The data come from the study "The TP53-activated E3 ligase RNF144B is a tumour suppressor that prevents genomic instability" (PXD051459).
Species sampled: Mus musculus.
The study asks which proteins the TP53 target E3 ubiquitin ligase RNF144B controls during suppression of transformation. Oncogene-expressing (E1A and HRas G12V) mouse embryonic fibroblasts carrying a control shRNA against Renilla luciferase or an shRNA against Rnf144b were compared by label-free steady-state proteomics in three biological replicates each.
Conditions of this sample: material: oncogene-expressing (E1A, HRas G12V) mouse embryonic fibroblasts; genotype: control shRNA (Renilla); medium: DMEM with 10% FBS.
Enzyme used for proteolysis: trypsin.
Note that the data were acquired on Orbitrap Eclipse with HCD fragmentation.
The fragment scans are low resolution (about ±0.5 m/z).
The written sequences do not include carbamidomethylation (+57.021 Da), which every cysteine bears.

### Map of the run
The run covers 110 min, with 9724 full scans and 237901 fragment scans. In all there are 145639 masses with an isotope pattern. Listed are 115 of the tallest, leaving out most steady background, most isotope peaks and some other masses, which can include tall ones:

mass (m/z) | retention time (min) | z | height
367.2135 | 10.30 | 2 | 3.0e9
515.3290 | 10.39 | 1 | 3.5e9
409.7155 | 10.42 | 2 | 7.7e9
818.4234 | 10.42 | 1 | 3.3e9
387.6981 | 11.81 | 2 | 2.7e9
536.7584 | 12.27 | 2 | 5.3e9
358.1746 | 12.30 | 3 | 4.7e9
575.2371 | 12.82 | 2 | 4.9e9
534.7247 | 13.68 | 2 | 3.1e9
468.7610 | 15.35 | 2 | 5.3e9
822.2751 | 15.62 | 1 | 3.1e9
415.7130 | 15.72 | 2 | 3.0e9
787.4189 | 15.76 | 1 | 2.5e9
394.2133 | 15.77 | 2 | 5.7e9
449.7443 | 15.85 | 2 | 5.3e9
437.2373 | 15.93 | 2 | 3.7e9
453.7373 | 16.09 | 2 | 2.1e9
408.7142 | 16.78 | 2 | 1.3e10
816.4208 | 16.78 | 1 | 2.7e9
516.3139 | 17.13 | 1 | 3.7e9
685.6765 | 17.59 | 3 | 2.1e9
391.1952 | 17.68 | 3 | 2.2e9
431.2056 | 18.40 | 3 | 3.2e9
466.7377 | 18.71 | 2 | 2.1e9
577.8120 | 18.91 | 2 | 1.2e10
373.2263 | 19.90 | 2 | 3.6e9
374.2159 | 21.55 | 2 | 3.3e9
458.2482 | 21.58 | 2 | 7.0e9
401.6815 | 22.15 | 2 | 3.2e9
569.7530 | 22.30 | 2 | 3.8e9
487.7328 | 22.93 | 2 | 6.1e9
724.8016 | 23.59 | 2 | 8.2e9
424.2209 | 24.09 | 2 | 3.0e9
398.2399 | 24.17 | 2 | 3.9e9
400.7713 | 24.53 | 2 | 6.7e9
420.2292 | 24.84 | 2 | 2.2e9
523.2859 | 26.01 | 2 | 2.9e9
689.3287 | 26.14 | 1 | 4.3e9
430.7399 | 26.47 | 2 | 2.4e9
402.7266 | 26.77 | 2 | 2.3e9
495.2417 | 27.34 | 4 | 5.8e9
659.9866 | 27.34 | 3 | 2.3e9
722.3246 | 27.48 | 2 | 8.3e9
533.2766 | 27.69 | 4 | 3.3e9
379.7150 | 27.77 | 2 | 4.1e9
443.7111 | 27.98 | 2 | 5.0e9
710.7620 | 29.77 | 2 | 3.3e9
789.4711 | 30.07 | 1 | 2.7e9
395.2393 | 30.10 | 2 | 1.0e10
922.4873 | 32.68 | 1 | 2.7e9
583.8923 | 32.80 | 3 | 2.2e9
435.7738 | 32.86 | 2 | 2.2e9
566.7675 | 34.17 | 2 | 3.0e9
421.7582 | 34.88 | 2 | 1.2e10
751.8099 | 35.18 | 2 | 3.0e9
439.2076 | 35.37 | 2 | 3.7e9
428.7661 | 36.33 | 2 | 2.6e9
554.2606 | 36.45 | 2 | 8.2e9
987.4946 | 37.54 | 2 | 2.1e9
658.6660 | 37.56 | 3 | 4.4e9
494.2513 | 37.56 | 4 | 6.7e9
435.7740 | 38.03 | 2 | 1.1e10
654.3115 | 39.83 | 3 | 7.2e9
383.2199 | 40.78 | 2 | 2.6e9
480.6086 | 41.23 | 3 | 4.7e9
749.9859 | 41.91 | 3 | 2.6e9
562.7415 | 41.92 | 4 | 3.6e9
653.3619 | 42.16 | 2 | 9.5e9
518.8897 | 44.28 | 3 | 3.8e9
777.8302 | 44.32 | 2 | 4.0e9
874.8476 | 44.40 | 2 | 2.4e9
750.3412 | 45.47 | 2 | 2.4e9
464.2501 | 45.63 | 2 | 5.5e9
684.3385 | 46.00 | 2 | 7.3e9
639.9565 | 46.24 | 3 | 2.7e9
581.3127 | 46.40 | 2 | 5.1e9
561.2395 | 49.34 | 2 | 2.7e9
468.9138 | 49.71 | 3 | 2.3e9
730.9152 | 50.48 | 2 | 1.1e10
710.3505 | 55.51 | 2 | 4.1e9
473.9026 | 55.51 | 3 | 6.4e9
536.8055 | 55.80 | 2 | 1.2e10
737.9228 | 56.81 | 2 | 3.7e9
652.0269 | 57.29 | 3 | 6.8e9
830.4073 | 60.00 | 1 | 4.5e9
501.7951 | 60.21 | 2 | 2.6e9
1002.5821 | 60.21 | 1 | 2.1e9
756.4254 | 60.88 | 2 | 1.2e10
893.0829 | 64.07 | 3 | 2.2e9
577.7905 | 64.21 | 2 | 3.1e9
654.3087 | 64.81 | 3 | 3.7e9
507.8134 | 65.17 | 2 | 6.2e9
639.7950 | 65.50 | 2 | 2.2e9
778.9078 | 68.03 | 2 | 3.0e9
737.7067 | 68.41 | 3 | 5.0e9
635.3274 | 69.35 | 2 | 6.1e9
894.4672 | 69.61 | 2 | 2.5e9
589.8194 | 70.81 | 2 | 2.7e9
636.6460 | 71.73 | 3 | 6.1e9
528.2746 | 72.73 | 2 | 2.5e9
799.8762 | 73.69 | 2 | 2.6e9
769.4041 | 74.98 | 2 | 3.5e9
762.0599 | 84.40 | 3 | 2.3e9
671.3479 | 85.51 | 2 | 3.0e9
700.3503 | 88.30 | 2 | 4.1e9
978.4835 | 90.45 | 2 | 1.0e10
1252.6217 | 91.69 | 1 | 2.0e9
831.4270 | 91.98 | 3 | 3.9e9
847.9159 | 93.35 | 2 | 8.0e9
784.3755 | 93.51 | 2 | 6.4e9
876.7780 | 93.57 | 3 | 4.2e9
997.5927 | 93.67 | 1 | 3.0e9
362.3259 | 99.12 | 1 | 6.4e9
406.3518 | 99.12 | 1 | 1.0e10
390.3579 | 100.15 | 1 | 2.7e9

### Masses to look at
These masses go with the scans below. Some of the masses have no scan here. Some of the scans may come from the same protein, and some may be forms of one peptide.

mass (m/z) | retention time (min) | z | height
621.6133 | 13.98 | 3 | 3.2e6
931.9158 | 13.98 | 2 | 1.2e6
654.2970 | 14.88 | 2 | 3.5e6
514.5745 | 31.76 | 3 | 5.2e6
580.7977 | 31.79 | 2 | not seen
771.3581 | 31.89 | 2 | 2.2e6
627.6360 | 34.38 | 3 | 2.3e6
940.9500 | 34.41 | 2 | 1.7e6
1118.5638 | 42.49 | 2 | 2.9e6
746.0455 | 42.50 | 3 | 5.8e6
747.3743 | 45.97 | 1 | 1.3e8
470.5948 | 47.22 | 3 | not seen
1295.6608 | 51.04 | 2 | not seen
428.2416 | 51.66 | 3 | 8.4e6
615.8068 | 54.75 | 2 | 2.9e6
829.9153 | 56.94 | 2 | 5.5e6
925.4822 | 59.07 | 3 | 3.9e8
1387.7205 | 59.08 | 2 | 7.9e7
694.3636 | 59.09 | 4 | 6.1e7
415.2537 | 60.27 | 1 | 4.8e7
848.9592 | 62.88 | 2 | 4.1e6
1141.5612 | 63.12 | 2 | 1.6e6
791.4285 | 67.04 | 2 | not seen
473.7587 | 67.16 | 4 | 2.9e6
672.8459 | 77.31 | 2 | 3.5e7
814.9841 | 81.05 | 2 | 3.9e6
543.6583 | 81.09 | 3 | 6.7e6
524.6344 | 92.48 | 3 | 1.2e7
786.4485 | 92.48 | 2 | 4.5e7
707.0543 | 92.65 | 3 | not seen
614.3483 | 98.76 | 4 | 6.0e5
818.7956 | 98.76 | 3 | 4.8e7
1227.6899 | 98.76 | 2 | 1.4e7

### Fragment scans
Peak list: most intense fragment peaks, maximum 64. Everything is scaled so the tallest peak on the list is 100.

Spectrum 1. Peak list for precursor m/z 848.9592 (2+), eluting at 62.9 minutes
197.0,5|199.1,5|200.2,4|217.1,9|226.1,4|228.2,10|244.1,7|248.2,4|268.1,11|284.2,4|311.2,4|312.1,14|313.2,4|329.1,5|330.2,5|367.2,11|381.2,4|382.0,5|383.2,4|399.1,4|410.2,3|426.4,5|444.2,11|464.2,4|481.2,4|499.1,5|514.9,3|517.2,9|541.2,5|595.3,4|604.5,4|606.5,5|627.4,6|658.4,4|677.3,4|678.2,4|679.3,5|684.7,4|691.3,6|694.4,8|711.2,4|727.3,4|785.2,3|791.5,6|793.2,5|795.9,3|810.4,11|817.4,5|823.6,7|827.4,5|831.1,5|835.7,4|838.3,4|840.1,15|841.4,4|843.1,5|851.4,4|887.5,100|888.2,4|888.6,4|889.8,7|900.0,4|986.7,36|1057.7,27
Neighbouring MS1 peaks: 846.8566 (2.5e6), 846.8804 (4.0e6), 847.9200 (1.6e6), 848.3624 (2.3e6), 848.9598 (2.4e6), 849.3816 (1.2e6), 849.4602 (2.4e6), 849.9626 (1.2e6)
Best match: DTLNPVAVPVSSPTATK
Reliability: 0.99
Protein: La-related protein 4 (Larp4, Q8BWW4)
Peaks accounted for: b2-H2O (199.1); b2 (217.1); y2 (248.2); b3-H2O (312.1); b3 (330.2); b4 (444.2); y5 (517.2); b5 (541.2); y6 (604.5); y7 (691.3); b7-NH3 (694.4); b8 (810.4); precursor-H2O(2+) (840.1); y9 (887.5); y10 (986.7); y11 (1057.7)

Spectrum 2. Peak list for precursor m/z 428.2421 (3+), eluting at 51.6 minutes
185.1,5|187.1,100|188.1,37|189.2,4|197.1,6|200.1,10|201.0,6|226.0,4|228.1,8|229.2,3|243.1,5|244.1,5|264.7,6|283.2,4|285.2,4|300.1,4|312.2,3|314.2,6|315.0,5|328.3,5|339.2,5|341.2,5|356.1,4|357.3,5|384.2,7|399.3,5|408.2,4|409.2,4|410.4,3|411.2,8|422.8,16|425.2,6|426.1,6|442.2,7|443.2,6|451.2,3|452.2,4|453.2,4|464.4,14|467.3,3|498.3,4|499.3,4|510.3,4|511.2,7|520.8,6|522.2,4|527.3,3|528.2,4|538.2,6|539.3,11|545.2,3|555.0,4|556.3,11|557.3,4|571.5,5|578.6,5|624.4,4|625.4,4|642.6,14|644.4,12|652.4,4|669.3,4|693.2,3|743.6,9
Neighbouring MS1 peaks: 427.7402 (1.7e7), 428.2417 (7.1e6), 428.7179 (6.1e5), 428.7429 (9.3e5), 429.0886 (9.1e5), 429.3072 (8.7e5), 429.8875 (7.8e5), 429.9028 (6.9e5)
Best match: GNNLEKPLELR
Reliability: 0.70
Protein: Desmoglein-2 (Dsg2, O55111), if the peptide is right
Peaks accounted for: b5 (528.2); y9(2+) (556.3)

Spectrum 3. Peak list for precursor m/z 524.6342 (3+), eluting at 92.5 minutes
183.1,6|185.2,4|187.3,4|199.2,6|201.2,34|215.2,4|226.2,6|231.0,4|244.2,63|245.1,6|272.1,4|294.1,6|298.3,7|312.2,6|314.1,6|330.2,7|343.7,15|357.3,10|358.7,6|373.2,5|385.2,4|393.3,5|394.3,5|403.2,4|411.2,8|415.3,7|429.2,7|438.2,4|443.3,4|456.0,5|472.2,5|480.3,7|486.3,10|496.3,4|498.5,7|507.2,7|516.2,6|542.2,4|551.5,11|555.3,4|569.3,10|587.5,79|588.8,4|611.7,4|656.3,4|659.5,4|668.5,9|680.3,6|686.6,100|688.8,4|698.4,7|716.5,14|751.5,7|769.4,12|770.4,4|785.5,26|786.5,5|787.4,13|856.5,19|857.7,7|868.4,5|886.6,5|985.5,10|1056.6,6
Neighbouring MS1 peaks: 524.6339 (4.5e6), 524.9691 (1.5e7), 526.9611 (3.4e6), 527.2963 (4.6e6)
Best match: SLLTTAEAVVTEIPK
Reliability: 0.99
Protein: 60 kDa heat shock protein, mitochondrial (Hspd1, P63038)
Peaks accounted for: b2-H2O (183.1); b2 (201.2); y2-H2O (226.2); y2 (244.2); b3 (314.1); y6(2+) (343.7); y3 (357.3); y7(2+) (393.3); b8(2+) (394.3); b4 (415.3); y4 (486.3); b5 (516.2); b6-H2O or y5-H2O (569.3); y5 or b6 (587.5); y6-H2O (668.5); y6 or y13(2+) (686.6); b7 (716.5); b8-H2O (769.4); b8-H2O M+1 (770.4); y7 (785.5); y7 M+1 (786.5); b8 (787.4); y8 (856.5); b9 (886.6); y9 or b10 (985.5); y10 (1056.6)

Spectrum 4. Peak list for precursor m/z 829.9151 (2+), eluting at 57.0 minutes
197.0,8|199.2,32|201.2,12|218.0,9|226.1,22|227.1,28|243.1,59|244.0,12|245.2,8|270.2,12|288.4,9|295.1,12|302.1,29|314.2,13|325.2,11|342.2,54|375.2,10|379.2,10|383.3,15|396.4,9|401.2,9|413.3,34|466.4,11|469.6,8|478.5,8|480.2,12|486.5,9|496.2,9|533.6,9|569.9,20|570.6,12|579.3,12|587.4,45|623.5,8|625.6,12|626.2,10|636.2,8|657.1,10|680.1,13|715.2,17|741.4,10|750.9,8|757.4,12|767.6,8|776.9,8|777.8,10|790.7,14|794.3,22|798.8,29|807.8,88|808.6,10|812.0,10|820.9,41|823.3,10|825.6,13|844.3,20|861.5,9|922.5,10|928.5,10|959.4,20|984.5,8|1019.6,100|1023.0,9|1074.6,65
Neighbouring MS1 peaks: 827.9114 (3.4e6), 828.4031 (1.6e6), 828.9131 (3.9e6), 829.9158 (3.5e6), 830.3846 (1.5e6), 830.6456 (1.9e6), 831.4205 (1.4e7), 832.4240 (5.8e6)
Best match: LLSSIADDEQPDSIR
Reliability: 0.99
Protein: tRNA-specific adenosine deaminase 1 (Adat1, Q9JHI2)
Peaks accounted for: a2 (199.2); b2 (227.1); y2-H2O (270.2); b3 (314.2); y3 (375.2); b4 (401.2); y8(2+) (480.2); b5-H2O (496.2); y5 (587.4); y6 (715.2); precursor-H2O(2+) (820.9); y7 (844.3); y8 (959.4); y9 (1074.6)

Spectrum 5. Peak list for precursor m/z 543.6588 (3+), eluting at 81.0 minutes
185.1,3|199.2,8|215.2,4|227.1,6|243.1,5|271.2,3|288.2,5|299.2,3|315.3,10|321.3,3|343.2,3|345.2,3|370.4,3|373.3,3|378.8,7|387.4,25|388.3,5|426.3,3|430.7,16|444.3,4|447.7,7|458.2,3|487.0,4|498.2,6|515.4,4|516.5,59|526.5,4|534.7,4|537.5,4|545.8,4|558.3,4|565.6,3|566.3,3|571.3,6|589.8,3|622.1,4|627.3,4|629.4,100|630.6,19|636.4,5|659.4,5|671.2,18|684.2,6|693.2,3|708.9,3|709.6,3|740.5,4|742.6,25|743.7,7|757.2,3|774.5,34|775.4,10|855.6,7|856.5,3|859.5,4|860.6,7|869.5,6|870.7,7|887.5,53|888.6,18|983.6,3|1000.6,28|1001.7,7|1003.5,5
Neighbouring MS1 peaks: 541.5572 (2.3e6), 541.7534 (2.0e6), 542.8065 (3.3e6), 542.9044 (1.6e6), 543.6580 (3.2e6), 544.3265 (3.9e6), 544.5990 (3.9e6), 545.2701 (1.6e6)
Best match: KLTTNTDLILEVLR
Reliability: 0.99
Protein: La-related protein 4 (Larp4, Q8BWW4)
Peaks accounted for: y2 (288.2); a3 or y5(2+) (315.3); b3 (343.2); y3 (387.4); y3 M+1 (388.3); b4-H2O (426.3); y4 (516.5); b5 (558.3); y5 (629.4); y5 M+1 (630.6); b6 (659.4); b12(2+) (671.2); y6 (742.6); y6 M+1 (743.7); b7 (774.5); b7 M+1 (775.4); y7 (855.6); y7 M+1 (856.5); b8 (887.5); b8 M+1 (888.6); b9 (1000.6); b9 M+1 (1001.7)

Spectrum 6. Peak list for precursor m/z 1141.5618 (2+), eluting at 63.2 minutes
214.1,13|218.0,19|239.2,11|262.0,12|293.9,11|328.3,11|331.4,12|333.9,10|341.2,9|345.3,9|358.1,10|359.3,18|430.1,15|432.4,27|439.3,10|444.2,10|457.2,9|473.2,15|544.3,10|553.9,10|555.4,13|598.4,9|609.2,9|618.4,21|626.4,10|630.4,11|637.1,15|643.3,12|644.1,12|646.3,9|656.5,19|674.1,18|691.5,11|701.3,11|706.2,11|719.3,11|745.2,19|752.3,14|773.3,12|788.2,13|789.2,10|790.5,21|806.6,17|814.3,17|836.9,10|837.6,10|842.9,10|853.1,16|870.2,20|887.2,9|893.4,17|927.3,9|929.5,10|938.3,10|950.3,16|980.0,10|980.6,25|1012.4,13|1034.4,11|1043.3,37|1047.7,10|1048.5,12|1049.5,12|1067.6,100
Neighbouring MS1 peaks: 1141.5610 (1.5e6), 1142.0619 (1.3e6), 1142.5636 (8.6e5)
Best match: VNNEDAFNPTISSSTSSVTIAK
Reliability: 0.99
Protein: Epidermal growth factor receptor substrate 15 (Eps15, P42567)
Peaks accounted for: b2 (214.1); y2 (218.0); b3 (328.3); y3 (331.4); y4 (432.4); b4-H2O (439.3); b4 (457.2); a5 (544.3); y6 (618.4); b6-NH3 (626.4); b6 (643.3); b7-NH3 (773.3); b7 (790.5); y8 (806.6); y9 (893.4); y10 (980.6); y11 (1067.6)

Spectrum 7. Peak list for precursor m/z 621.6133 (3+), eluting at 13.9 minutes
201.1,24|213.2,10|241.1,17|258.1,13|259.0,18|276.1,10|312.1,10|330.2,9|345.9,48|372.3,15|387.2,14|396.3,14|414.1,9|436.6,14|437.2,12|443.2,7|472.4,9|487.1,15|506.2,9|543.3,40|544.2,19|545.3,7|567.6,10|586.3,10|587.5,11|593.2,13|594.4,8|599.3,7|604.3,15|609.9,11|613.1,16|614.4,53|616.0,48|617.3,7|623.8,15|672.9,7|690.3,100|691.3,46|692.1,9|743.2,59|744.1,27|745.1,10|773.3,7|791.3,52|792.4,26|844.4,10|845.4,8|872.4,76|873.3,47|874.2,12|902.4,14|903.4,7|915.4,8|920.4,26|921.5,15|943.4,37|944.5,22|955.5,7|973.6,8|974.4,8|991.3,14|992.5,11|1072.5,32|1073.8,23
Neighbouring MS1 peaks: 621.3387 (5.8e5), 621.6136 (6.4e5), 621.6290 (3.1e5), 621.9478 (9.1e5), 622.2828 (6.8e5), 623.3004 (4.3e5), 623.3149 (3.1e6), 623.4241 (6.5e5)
Best match: REQEAEEAETPSTEEK
Reliability: 0.99
Protein: m7GpppX diphosphatase (Dcps, Q9DAR7)
Peaks accounted for: a2 or y2-H2O (258.1); y2 (276.1); y6(2+) (345.9); b6(2+) (372.3); y3-H2O (387.2); y7(2+) or b3-H2O (396.3); b3 (414.1); b8(2+) (472.4); y4 (506.2); b4 (543.3); b4 M+1 (544.2); a5 (586.3); b10(2+) (587.5); y5 (593.2); b5 (614.4); precursor-H2O(3+) (616.0); y6 (690.3); y6 M+1 (691.3); b6 (743.2); b6 M+1 (744.1); y7-H2O (773.3); y7 (791.3); y7 M+1 (792.4); a7 (844.4); b7 (872.4); b7 M+1 (873.3); y8-H2O (902.4); a8 (915.4); y8 (920.4); y8 M+1 (921.5); b8 (943.4); b8 M+1 (944.5); y9-NH3 (974.4); y9 (991.3); y9 M+1 (992.5); b9 (1072.5)

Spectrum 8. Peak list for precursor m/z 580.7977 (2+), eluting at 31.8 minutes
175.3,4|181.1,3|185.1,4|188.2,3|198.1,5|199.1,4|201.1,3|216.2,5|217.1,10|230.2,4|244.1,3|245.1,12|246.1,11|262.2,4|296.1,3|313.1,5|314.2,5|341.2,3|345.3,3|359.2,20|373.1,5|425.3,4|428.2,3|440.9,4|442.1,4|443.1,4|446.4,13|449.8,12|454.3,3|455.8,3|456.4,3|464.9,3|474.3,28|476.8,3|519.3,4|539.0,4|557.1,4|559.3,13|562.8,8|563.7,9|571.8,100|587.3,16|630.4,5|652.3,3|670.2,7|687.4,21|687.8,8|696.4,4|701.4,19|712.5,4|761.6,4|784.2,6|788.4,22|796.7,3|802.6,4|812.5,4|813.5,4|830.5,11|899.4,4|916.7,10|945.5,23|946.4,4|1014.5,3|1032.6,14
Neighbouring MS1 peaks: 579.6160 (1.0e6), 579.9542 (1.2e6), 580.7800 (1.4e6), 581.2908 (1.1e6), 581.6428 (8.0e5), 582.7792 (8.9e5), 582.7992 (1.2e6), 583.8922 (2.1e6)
Best match: DEQTGAITVAR
Reliability: 0.99
Protein: MAGUK p55 subfamily member 7 (Mpp7, Q8BVD5)
Peaks accounted for: y1 (175.3); a2 (217.1); b2 (245.1); b3 (373.1); y4 (446.4); y9-H2O(2+) (449.8); b4-H2O (456.4); b4 (474.3); y5 (559.3); precursor-H2O(2+) (571.8); y6 (630.4); y7 (687.4); y8 (788.4); y9 (916.7)

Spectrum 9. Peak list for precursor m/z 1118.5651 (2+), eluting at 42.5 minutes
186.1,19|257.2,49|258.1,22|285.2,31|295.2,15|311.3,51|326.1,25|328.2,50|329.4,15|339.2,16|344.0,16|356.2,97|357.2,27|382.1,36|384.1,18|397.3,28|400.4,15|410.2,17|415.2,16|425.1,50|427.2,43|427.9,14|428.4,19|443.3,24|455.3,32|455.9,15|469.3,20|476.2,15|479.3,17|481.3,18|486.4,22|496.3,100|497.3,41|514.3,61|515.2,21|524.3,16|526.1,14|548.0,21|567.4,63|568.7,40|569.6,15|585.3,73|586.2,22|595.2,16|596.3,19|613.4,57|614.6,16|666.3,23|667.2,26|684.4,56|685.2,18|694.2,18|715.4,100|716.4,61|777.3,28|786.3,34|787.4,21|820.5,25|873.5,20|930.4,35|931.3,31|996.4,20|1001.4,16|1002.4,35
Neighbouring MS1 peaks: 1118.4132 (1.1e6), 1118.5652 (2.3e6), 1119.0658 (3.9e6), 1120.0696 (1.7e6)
Best match: GGAVAVSAAPGSAAPAAGSAPAAAEEK
Reliability: 0.99
Protein: Large ribosomal subunit protein P2 (Rplp2, P99027)
Peaks accounted for: b3 (186.1); a4 (257.2); b4 (285.2); a5 (328.2); b5 (356.2); b5 M+1 (357.2); a6 (427.2); b6 (455.3); y4 (476.2); a7 (514.3); b7-H2O (524.3); y13(2+) or a8 (585.3); b8-H2O (595.2); b8 (613.4); b8 M+1 (614.6); b9-H2O (666.3); b9 (684.4); b9 M+1 (685.2); y7 (715.4); y7 M+1 (716.4); y8 (786.3); y8 M+1 (787.4); b11-H2O (820.5); y9 (873.5); y10 (930.4); b13 (996.4); y11 (1001.4)

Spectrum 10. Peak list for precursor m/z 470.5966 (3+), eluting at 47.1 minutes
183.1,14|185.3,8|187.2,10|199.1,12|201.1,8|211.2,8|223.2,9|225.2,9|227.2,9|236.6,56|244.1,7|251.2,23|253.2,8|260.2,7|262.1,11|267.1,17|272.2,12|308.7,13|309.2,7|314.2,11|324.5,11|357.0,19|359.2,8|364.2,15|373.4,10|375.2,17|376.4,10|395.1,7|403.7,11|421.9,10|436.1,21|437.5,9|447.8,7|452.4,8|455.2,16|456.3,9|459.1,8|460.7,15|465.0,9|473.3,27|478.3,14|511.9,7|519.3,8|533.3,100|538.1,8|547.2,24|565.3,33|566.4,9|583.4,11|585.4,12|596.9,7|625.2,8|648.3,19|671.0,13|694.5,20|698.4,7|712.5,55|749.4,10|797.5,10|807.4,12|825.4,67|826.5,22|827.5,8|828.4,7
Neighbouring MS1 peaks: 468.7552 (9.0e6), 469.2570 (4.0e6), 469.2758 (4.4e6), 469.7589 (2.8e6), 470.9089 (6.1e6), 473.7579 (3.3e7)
Best match: SLHGSTELLPLSR
Reliability: 0.99
Protein: Rab GTPase-binding effector protein 2 (Rabep2, Q91WG2)
Peaks accounted for: b2-H2O (183.1); b2 (201.1); y4(2+) (236.6); y2-H2O (244.1); y2 (262.1); b7(2+) (357.0); y3 (375.2); b4 (395.1); b6-H2O (565.3); b6-H2O M+1 (566.4); b6 (583.4); y5 (585.4); y6 (698.4); b7 (712.5); b8 (825.4); b8 M+1 (826.5)

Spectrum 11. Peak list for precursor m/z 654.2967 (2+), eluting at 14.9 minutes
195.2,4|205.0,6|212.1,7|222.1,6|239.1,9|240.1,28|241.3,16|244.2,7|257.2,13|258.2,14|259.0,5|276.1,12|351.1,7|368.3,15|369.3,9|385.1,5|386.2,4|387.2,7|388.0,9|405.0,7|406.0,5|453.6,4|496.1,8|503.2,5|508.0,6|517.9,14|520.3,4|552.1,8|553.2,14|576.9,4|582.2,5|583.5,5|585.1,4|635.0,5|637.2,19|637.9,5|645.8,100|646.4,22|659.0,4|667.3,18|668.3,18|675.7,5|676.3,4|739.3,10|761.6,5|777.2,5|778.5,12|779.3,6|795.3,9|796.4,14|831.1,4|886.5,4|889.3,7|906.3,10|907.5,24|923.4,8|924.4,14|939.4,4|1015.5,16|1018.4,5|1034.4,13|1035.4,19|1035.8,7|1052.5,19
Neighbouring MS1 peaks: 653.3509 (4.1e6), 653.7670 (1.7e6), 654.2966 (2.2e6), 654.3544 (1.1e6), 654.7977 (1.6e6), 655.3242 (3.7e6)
Best match: QQQQQDFEEK
Reliability: 0.99
Protein: Rab GTPase-binding effector protein 2 (Rabep2, Q91WG2)
Peaks accounted for: b2-H2O (239.1); b2-NH3 (240.1); b2 (257.2); y2-H2O (258.2); y2 (276.1); b3-NH3 (368.3); b3 (385.1); y3-H2O (387.2); y3 (405.0); b4-NH3 (496.1); y4 (552.1); y5 (667.3); b6-NH3 (739.3); y6 (795.3); b7-NH3 (886.5); y7-NH3 (906.3); y7 (923.4); b8-NH3 (1015.5); y8-NH3 (1034.4)

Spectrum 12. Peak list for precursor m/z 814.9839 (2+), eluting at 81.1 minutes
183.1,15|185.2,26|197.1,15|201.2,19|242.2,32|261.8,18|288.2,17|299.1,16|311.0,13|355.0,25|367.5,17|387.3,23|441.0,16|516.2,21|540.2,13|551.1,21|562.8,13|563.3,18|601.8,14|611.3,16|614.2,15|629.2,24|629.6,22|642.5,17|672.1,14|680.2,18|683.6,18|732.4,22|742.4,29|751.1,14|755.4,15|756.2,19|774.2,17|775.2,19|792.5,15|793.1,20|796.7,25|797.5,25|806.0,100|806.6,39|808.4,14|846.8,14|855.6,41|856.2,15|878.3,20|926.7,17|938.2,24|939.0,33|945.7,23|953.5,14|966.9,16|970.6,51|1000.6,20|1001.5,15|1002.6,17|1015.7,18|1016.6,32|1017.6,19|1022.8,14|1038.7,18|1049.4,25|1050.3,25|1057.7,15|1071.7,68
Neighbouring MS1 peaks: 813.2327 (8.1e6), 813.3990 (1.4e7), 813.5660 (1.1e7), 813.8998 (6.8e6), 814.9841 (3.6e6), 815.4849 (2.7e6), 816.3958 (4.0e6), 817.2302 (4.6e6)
Same neutral mass as scan 5, at another charge and at about the same time. Recurring here: that scan's b9, y2, y3 and y7.
Best match: KLTTNTDLILEVLR
Reliability: 0.99
Protein: La-related protein 4 (Larp4, Q8BWW4)
Peaks accounted for: b2 (242.2); y2 (288.2); y3 (387.3); y13(2+) (751.1); precursor-H2O(2+) (806.0); y7 (855.6); y8 (970.6); b9 (1000.6); b9 M+1 (1001.5); y9 (1071.7)

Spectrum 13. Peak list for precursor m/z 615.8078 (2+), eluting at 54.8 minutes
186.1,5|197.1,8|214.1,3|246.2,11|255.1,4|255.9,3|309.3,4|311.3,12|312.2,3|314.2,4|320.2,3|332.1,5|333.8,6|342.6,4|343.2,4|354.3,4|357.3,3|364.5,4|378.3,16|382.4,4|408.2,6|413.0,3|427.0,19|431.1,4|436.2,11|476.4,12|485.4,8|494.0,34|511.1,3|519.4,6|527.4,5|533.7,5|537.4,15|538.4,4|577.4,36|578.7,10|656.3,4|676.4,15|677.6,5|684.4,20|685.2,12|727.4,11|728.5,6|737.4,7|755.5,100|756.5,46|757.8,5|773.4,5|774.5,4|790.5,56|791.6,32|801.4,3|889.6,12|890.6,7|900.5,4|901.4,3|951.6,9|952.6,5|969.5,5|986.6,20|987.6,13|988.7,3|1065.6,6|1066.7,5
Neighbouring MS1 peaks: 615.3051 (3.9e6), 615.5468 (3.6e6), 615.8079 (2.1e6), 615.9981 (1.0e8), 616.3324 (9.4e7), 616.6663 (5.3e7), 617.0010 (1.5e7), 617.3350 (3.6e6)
Best match: unknown

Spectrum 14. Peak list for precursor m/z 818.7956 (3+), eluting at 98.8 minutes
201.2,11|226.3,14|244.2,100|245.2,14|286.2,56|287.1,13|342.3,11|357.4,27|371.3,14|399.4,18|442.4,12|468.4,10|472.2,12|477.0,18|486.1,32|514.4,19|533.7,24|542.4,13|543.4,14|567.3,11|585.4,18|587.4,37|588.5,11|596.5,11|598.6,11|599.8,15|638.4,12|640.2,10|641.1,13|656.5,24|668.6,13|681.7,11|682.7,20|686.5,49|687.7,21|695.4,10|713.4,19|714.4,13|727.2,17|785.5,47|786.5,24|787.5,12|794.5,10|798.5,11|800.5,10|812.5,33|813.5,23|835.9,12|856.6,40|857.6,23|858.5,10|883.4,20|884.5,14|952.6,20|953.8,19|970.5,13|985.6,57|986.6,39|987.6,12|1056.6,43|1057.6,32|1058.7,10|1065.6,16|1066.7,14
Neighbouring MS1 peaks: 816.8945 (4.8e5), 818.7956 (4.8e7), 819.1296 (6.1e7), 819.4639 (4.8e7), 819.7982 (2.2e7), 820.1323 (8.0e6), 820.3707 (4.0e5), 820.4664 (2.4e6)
Against scan 3, the neutral mass is about 882.48 Da heavier. Shared peaks include that scan's y2, y3, y7, y8 and y10.
Best match: TALLDAAGVASLLTTAEAVVTEIPK
Reliability: 0.99
Protein: 60 kDa heat shock protein, mitochondrial (Hspd1, P63038)
Peaks accounted for: y2 (244.2); b3 (286.2); y3 (357.4); a4 (371.3); b4 (399.4); y4-H2O (468.4); b11(2+) (486.1); b5 (514.4); b12(2+) (542.4); b6-H2O (567.3); b6 (585.4); y5 (587.4); y5 M+1 (588.5); b7-H2O (638.4); b7 (656.5); y6 or y13(2+) (686.5); b8 (713.4); y7 (785.5); b9-H2O (794.5); b9 (812.5); y8 (856.6); y8 M+1 (857.6); b11-H2O (952.6); b11 (970.5); y9 (985.6); y9 M+1 (986.6); y10 (1056.6); y10 M+1 (1057.6); b12-H2O (1065.6)

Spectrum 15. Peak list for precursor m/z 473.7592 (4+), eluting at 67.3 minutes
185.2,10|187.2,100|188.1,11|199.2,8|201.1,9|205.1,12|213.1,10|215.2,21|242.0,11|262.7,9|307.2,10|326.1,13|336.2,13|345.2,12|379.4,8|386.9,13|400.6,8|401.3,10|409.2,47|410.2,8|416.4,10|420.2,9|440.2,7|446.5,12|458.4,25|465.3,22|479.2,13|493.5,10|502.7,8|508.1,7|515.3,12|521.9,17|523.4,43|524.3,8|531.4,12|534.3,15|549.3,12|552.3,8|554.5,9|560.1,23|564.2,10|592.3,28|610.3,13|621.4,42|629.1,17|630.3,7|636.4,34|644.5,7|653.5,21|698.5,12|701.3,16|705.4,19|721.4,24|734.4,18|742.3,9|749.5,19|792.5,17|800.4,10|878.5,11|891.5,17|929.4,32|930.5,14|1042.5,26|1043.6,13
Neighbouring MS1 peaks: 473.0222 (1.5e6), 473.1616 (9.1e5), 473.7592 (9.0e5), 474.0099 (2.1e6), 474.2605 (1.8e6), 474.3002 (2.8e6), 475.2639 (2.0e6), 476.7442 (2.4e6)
Best match: TLGN[Deamidated]GRPFAVELLNPHR
Reliability: 0.90
Protein: tRNA pseudouridine synthase Pus10 (Pus10, Q9D3U0)
Peaks accounted for: a2 (187.2); b2 (215.2); y3 (409.2); y3 M+1 (410.2); y7(2+) (440.2); b9(2+) (458.4); b10(2+) (508.1); y4 (523.4); y4 M+1 (524.3); b12(2+) (629.1); y5 (636.4); b14(2+) (742.3); y6 (749.5); y7 (878.5)

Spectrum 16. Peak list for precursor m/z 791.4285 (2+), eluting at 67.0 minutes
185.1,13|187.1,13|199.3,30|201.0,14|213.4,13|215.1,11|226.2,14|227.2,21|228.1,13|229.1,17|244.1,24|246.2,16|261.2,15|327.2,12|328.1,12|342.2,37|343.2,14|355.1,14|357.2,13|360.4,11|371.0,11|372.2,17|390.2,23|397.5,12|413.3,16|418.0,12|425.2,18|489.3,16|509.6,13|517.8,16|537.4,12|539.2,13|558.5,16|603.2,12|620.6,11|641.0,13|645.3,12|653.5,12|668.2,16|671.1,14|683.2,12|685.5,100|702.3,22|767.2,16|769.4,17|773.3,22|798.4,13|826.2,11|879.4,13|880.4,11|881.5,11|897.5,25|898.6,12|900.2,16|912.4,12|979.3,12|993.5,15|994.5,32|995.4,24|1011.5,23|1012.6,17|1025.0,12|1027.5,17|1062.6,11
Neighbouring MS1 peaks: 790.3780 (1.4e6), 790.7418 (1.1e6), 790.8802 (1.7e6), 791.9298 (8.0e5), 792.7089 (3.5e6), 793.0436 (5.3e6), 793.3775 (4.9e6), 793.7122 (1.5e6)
Best match: ILDVNDNIPVVENK
Reliability: 0.99
Protein: Desmoglein-2 (Dsg2, O55111)
Peaks accounted for: b2 (227.2); y2-NH3 (244.1); y2 (261.2); b3 (342.2); y3-H2O (372.2); y3 (390.2); a4 (413.3); y4 (489.3); b5-H2O (537.4); y6 (685.5); y7 (798.4); b8-H2O (879.4); b8 (897.5); b8 M+1 (898.6); y8 (912.4); b9 (994.5); b9 M+1 (995.4); y9 (1027.5)

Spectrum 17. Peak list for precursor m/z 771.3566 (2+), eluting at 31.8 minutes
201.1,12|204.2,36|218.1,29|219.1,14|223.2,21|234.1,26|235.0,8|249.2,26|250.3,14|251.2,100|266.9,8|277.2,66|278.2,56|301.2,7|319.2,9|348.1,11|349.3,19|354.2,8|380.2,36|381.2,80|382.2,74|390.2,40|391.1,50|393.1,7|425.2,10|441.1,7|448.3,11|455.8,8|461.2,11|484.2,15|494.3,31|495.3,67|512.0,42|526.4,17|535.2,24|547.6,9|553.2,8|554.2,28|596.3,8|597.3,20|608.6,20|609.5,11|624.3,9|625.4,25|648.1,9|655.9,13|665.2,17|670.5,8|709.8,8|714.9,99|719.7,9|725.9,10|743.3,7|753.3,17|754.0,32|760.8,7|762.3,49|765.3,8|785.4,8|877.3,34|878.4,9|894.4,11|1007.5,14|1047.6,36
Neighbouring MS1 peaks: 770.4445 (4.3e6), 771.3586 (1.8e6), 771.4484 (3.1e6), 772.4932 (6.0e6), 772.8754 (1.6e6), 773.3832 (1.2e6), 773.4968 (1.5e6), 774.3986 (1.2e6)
Best match: LHEDGIDNLSEDGK
Reliability: 0.99
Protein: tRNA pseudouridine synthase Pus10 (Pus10, Q9D3U0)
Peaks accounted for: y2 (204.2); a2 (223.2); b2 (251.2); y3-H2O (301.2); y3 (319.2); b3 (380.2); y4 (448.3); b4 (495.3); y5 (535.2); b6 (665.2); y13(2+) (714.9); y8 (877.3); y8 M+1 (878.4); b8 (894.4); b9 (1007.5); y10 (1047.6)

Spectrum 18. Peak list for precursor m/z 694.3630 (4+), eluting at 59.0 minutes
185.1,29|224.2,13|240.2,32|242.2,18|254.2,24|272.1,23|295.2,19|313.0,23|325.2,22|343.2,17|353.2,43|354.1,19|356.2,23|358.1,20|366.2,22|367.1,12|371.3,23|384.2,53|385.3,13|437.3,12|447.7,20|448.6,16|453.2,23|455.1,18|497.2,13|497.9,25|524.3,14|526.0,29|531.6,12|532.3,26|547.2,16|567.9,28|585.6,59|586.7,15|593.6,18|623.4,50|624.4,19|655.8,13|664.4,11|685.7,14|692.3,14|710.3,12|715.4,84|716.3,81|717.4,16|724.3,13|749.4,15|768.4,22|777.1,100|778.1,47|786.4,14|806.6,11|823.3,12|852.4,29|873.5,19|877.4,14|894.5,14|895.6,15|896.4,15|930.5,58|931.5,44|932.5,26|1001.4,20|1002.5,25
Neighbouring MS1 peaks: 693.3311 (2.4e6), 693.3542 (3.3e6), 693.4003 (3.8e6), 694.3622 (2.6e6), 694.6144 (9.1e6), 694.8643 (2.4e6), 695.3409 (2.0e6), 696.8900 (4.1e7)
Against scan 9, this peptide measures about 538.31 Da heavier. Recurring here: scan 9's y7, y8, y9, y10 and y11. Moved by the same mass: that scan's b5 to 894.5 (b11 here).
Best match: LASVPAGGAVAVSAAPGSAAPAAGSAPAAAEEK
Reliability: 0.90
Protein: Large ribosomal subunit protein P2 (Rplp2, P99027)
Peaks accounted for: b2 (185.1); b3 (272.1); a4 (343.2); b4-H2O (353.2); y7(2+) (358.1); b4 (371.3); y9(2+) (437.3); y5 (547.2); y13(2+) (585.6); y7 (715.4); y18(2+) (777.1); y8 (786.4); y9 (873.5); b11 (894.5); y10 (930.5); y10 M+1 (931.5); y11 (1001.4)

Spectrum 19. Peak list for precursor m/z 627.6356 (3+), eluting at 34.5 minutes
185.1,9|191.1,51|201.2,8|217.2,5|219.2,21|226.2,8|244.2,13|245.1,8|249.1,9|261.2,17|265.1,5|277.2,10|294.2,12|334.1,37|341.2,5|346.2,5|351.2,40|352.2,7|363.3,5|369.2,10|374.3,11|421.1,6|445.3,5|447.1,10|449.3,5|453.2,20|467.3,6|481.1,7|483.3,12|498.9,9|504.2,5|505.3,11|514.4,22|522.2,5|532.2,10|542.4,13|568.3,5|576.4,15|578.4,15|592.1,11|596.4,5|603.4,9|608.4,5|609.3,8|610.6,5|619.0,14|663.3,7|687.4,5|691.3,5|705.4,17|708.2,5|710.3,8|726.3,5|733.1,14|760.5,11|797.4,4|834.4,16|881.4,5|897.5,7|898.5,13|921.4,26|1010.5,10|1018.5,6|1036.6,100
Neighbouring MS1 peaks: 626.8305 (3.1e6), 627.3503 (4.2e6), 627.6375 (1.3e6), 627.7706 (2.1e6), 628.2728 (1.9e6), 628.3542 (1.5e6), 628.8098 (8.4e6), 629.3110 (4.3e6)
Best match: PSPANTASPCTSNINPPR
Reliability: 0.90
Protein: La-related protein 4 (Larp4, Q8BWW4)
Peaks accounted for: b2 (185.1); y3-H2O (351.2); y3 (369.2); b5-H2O (449.3); b5 (467.3); y4 (483.3); b6 (568.3); y10(2+) or y5-H2O (578.4); y5 (596.4); y6 (710.3); b8 (726.3); y7 (797.4); y8-NH3 (881.4); y8 (898.5)

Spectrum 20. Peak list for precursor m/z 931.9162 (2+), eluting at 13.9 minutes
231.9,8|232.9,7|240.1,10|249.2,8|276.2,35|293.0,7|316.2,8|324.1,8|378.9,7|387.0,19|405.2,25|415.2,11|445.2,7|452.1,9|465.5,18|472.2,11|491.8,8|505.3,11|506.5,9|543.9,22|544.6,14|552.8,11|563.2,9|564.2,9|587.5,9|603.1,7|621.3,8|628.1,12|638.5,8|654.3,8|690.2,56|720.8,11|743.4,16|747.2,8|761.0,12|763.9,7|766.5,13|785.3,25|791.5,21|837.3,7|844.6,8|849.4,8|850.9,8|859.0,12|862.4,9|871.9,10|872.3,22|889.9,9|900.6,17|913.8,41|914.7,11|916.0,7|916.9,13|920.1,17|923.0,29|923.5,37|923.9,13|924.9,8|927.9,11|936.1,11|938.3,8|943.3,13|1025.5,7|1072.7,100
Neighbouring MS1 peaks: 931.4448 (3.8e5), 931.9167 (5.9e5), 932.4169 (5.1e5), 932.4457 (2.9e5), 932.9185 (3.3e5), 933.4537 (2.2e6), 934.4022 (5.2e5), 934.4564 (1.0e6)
Same neutral mass as scan 7, in a different charge state and at about the same time. Shared peaks include that scan's b6, b7, b8, b9, y2, y6 and y7.
Best match: REQEAEEAETPSTEEK
Reliability: 0.99
Protein: m7GpppX diphosphatase (Dcps, Q9DAR7)
Peaks accounted for: y2 (276.2); y3 (405.2); y6 (690.2); b6 (743.4); y7 (791.5); a7 (844.6); b7 (872.3); precursor-H2O(2+) (923.0); b8 (943.3); b9 (1072.7)

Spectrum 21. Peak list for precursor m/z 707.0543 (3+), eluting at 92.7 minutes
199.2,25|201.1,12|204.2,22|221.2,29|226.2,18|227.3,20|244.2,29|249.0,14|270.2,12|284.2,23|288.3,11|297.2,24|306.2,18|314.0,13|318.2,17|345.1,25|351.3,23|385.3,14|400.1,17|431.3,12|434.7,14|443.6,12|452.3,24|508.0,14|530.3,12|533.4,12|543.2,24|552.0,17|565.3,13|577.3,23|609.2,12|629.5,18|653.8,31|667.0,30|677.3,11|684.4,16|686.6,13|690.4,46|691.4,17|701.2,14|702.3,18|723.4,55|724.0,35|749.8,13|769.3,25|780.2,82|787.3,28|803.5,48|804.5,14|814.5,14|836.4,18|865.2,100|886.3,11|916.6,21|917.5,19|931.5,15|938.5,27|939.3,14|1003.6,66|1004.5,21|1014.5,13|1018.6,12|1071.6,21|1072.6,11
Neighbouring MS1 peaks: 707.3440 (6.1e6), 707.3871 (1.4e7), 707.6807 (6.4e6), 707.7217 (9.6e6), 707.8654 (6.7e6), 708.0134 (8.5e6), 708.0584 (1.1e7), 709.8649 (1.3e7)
Best match: AATFGLILDDVSLTHLTFGK
Reliability: 0.99
Protein: Prohibitin 1 (Phb1, P67778)
Peaks accounted for: y2 (204.2); b3-H2O (226.2); b3 (244.2); y3 (351.3); y4 (452.3); y10(2+) (552.0); y5 (565.3); y12(2+) (667.0); y6 (702.3); y13(2+) (723.4); y14(2+) (780.2); y7 (803.5); y7 M+1 (804.5); y15(2+) (836.4); y16(2+) (865.2); y8 (916.6); y17(2+) (938.5); y9 (1003.6); y9 M+1 (1004.5)

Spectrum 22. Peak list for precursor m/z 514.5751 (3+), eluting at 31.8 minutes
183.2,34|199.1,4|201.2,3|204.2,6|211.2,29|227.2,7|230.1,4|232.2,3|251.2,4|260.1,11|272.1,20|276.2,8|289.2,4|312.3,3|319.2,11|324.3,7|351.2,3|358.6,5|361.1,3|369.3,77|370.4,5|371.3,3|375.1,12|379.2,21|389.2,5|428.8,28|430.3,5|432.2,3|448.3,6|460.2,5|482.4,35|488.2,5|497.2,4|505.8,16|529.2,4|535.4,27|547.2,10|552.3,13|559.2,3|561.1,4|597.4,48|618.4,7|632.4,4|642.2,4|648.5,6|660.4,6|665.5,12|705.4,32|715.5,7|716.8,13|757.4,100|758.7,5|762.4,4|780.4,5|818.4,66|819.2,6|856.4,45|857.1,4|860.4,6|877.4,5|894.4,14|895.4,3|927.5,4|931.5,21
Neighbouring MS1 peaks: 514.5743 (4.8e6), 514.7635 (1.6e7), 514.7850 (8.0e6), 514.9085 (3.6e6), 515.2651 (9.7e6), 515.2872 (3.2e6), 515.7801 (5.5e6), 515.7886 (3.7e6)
The same neutral mass as scan 17, in a different charge state and at about the same time. Recurring here: scan 17's b2, b6, b8, y2, y3, y4 and y5.
Best match: LHEDGIDNLSEDGK
Reliability: 0.99
Protein: tRNA pseudouridine synthase Pus10 (Pus10, Q9D3U0)
Peaks accounted for: y2 (204.2); b2 (251.2); y3 (319.2); y4 (448.3); y5 (535.4); b5 (552.3); y6 (648.5); b6 (665.5); b7 (780.4); b8 (894.4); b8 M+1 (895.4)

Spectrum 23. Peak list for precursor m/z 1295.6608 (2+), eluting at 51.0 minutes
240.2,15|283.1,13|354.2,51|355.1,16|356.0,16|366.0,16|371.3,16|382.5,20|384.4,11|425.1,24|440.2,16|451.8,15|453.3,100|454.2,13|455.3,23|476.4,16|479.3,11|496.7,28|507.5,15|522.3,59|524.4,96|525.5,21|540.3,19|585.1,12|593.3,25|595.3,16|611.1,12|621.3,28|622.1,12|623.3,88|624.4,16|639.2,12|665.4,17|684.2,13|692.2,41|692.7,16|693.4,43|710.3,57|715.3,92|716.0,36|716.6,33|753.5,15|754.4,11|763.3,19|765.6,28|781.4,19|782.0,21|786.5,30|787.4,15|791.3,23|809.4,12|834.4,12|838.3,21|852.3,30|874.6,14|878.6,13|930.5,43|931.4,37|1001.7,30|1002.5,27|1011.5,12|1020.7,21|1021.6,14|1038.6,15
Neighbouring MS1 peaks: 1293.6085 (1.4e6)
Compared with scan 18, the neutral mass is about 184.12 Da lighter. Shared peaks include scan 18's y7, y8, y10 and y11. Shifted by that mass: that scan's b11 to 710.3 (b9 here).
Best match: SVPAGGAVAVSAAPGSAAPAAGSAPAAAEEK
Reliability: 0.90
Protein: Large ribosomal subunit protein P2 (Rplp2, P99027)
Peaks accounted for: y4 (476.4); b7-H2O (522.3); b7 (540.3); b8-H2O (621.3); b8-H2O M+1 (622.1); b8 (639.2); b9 (710.3); y7 (715.3); a10 (781.4); y8 (786.5); y8 M+1 (787.4); b10-H2O (791.3); b10 (809.4); b11-H2O (878.6); y10 (930.5); y11 (1001.7); b13 (1038.6)

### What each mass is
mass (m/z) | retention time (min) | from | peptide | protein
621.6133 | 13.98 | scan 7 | REQEAEEAETPSTEEK | Dcps
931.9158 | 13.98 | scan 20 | REQEAEEAETPSTEEK | Dcps
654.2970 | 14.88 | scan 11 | QQQQQDFEEK | Rabep2
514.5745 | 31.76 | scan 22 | LHEDGIDNLSEDGK | Pus10
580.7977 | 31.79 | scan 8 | DEQTGAITVAR | Mpp7
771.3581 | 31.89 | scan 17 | LHEDGIDNLSEDGK | Pus10
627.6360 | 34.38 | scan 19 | PSPANTASPCTSNINPPR | Larp4
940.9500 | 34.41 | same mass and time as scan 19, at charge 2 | PSPANTASPCTSNINPPR | Larp4
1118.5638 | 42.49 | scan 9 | GGAVAVSAAPGSAAPAAGSAPAAAEEK | Rplp2
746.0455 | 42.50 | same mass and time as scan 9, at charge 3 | GGAVAVSAAPGSAAPAAGSAPAAAEEK | Rplp2
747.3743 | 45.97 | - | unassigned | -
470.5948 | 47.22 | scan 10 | SLHGSTELLPLSR | Rabep2
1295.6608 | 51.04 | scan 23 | SVPAGGAVAVSAAPGSAAPAAGSAPAAAEEK | Rplp2
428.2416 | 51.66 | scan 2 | GNNLEKPLELR (uncertain) | Dsg2, if the peptide is right
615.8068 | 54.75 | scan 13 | unassigned | -
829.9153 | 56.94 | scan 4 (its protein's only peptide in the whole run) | LLSSIADDEQPDSIR | Adat1 (rests on one peptide)
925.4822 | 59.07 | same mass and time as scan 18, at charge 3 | LASVPAGGAVAVSAAPGSAAPAAGSAPAAAEEK | Rplp2
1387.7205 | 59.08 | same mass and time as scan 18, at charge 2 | LASVPAGGAVAVSAAPGSAAPAAGSAPAAAEEK | Rplp2
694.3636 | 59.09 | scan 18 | LASVPAGGAVAVSAAPGSAAPAAGSAPAAAEEK | Rplp2
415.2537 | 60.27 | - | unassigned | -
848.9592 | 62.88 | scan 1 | DTLNPVAVPVSSPTATK | Larp4
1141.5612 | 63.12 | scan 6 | VNNEDAFNPTISSSTSSVTIAK | Eps15
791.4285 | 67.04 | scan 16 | ILDVNDNIPVVENK | Dsg2
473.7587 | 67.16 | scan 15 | TLGN[Deamidated]GRPFAVELLNPHR | Pus10
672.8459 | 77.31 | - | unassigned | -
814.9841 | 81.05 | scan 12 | KLTTNTDLILEVLR | Larp4
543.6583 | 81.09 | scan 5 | KLTTNTDLILEVLR | Larp4
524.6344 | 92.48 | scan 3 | SLLTTAEAVVTEIPK | Hspd1
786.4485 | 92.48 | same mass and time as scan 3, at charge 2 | SLLTTAEAVVTEIPK | Hspd1
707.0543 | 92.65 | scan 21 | AATFGLILDDVSLTHLTFGK | Phb1
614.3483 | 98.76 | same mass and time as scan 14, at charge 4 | TALLDAAGVASLLTTAEAVVTEIPK | Hspd1
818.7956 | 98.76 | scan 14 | TALLDAAGVASLLTTAEAVVTEIPK | Hspd1
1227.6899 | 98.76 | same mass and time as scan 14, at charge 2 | TALLDAAGVASLLTTAEAVVTEIPK | Hspd1

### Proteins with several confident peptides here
- Scans 1, 5, 12 and 19: 3 peptides of La-related protein 4 (Larp4, Q8BWW4). These scans cover residues 161-174 and 568-602 of its 719 residues.
- Scans 3 and 14: 2 peptides of 60 kDa heat shock protein, mitochondrial (Hspd1, P63038). These scans cover residues 527-551 of its 573 residues.
- Scans 9, 18 and 23: 3 peptides of Large ribosomal subunit protein P2 (Rplp2, P99027). These scans cover residues 62-94 of its 115 residues.
- Scans 10 and 11: 2 peptides of Rab GTPase-binding effector protein 2 (Rabep2, Q91WG2). These scans cover residues 96-105 and 176-188 of its 554 residues.
- Scans 15, 17 and 22: 2 peptides of tRNA pseudouridine synthase Pus10 (Pus10, Q9D3U0). These scans cover residues 73-86 and 347-363 of its 527 residues.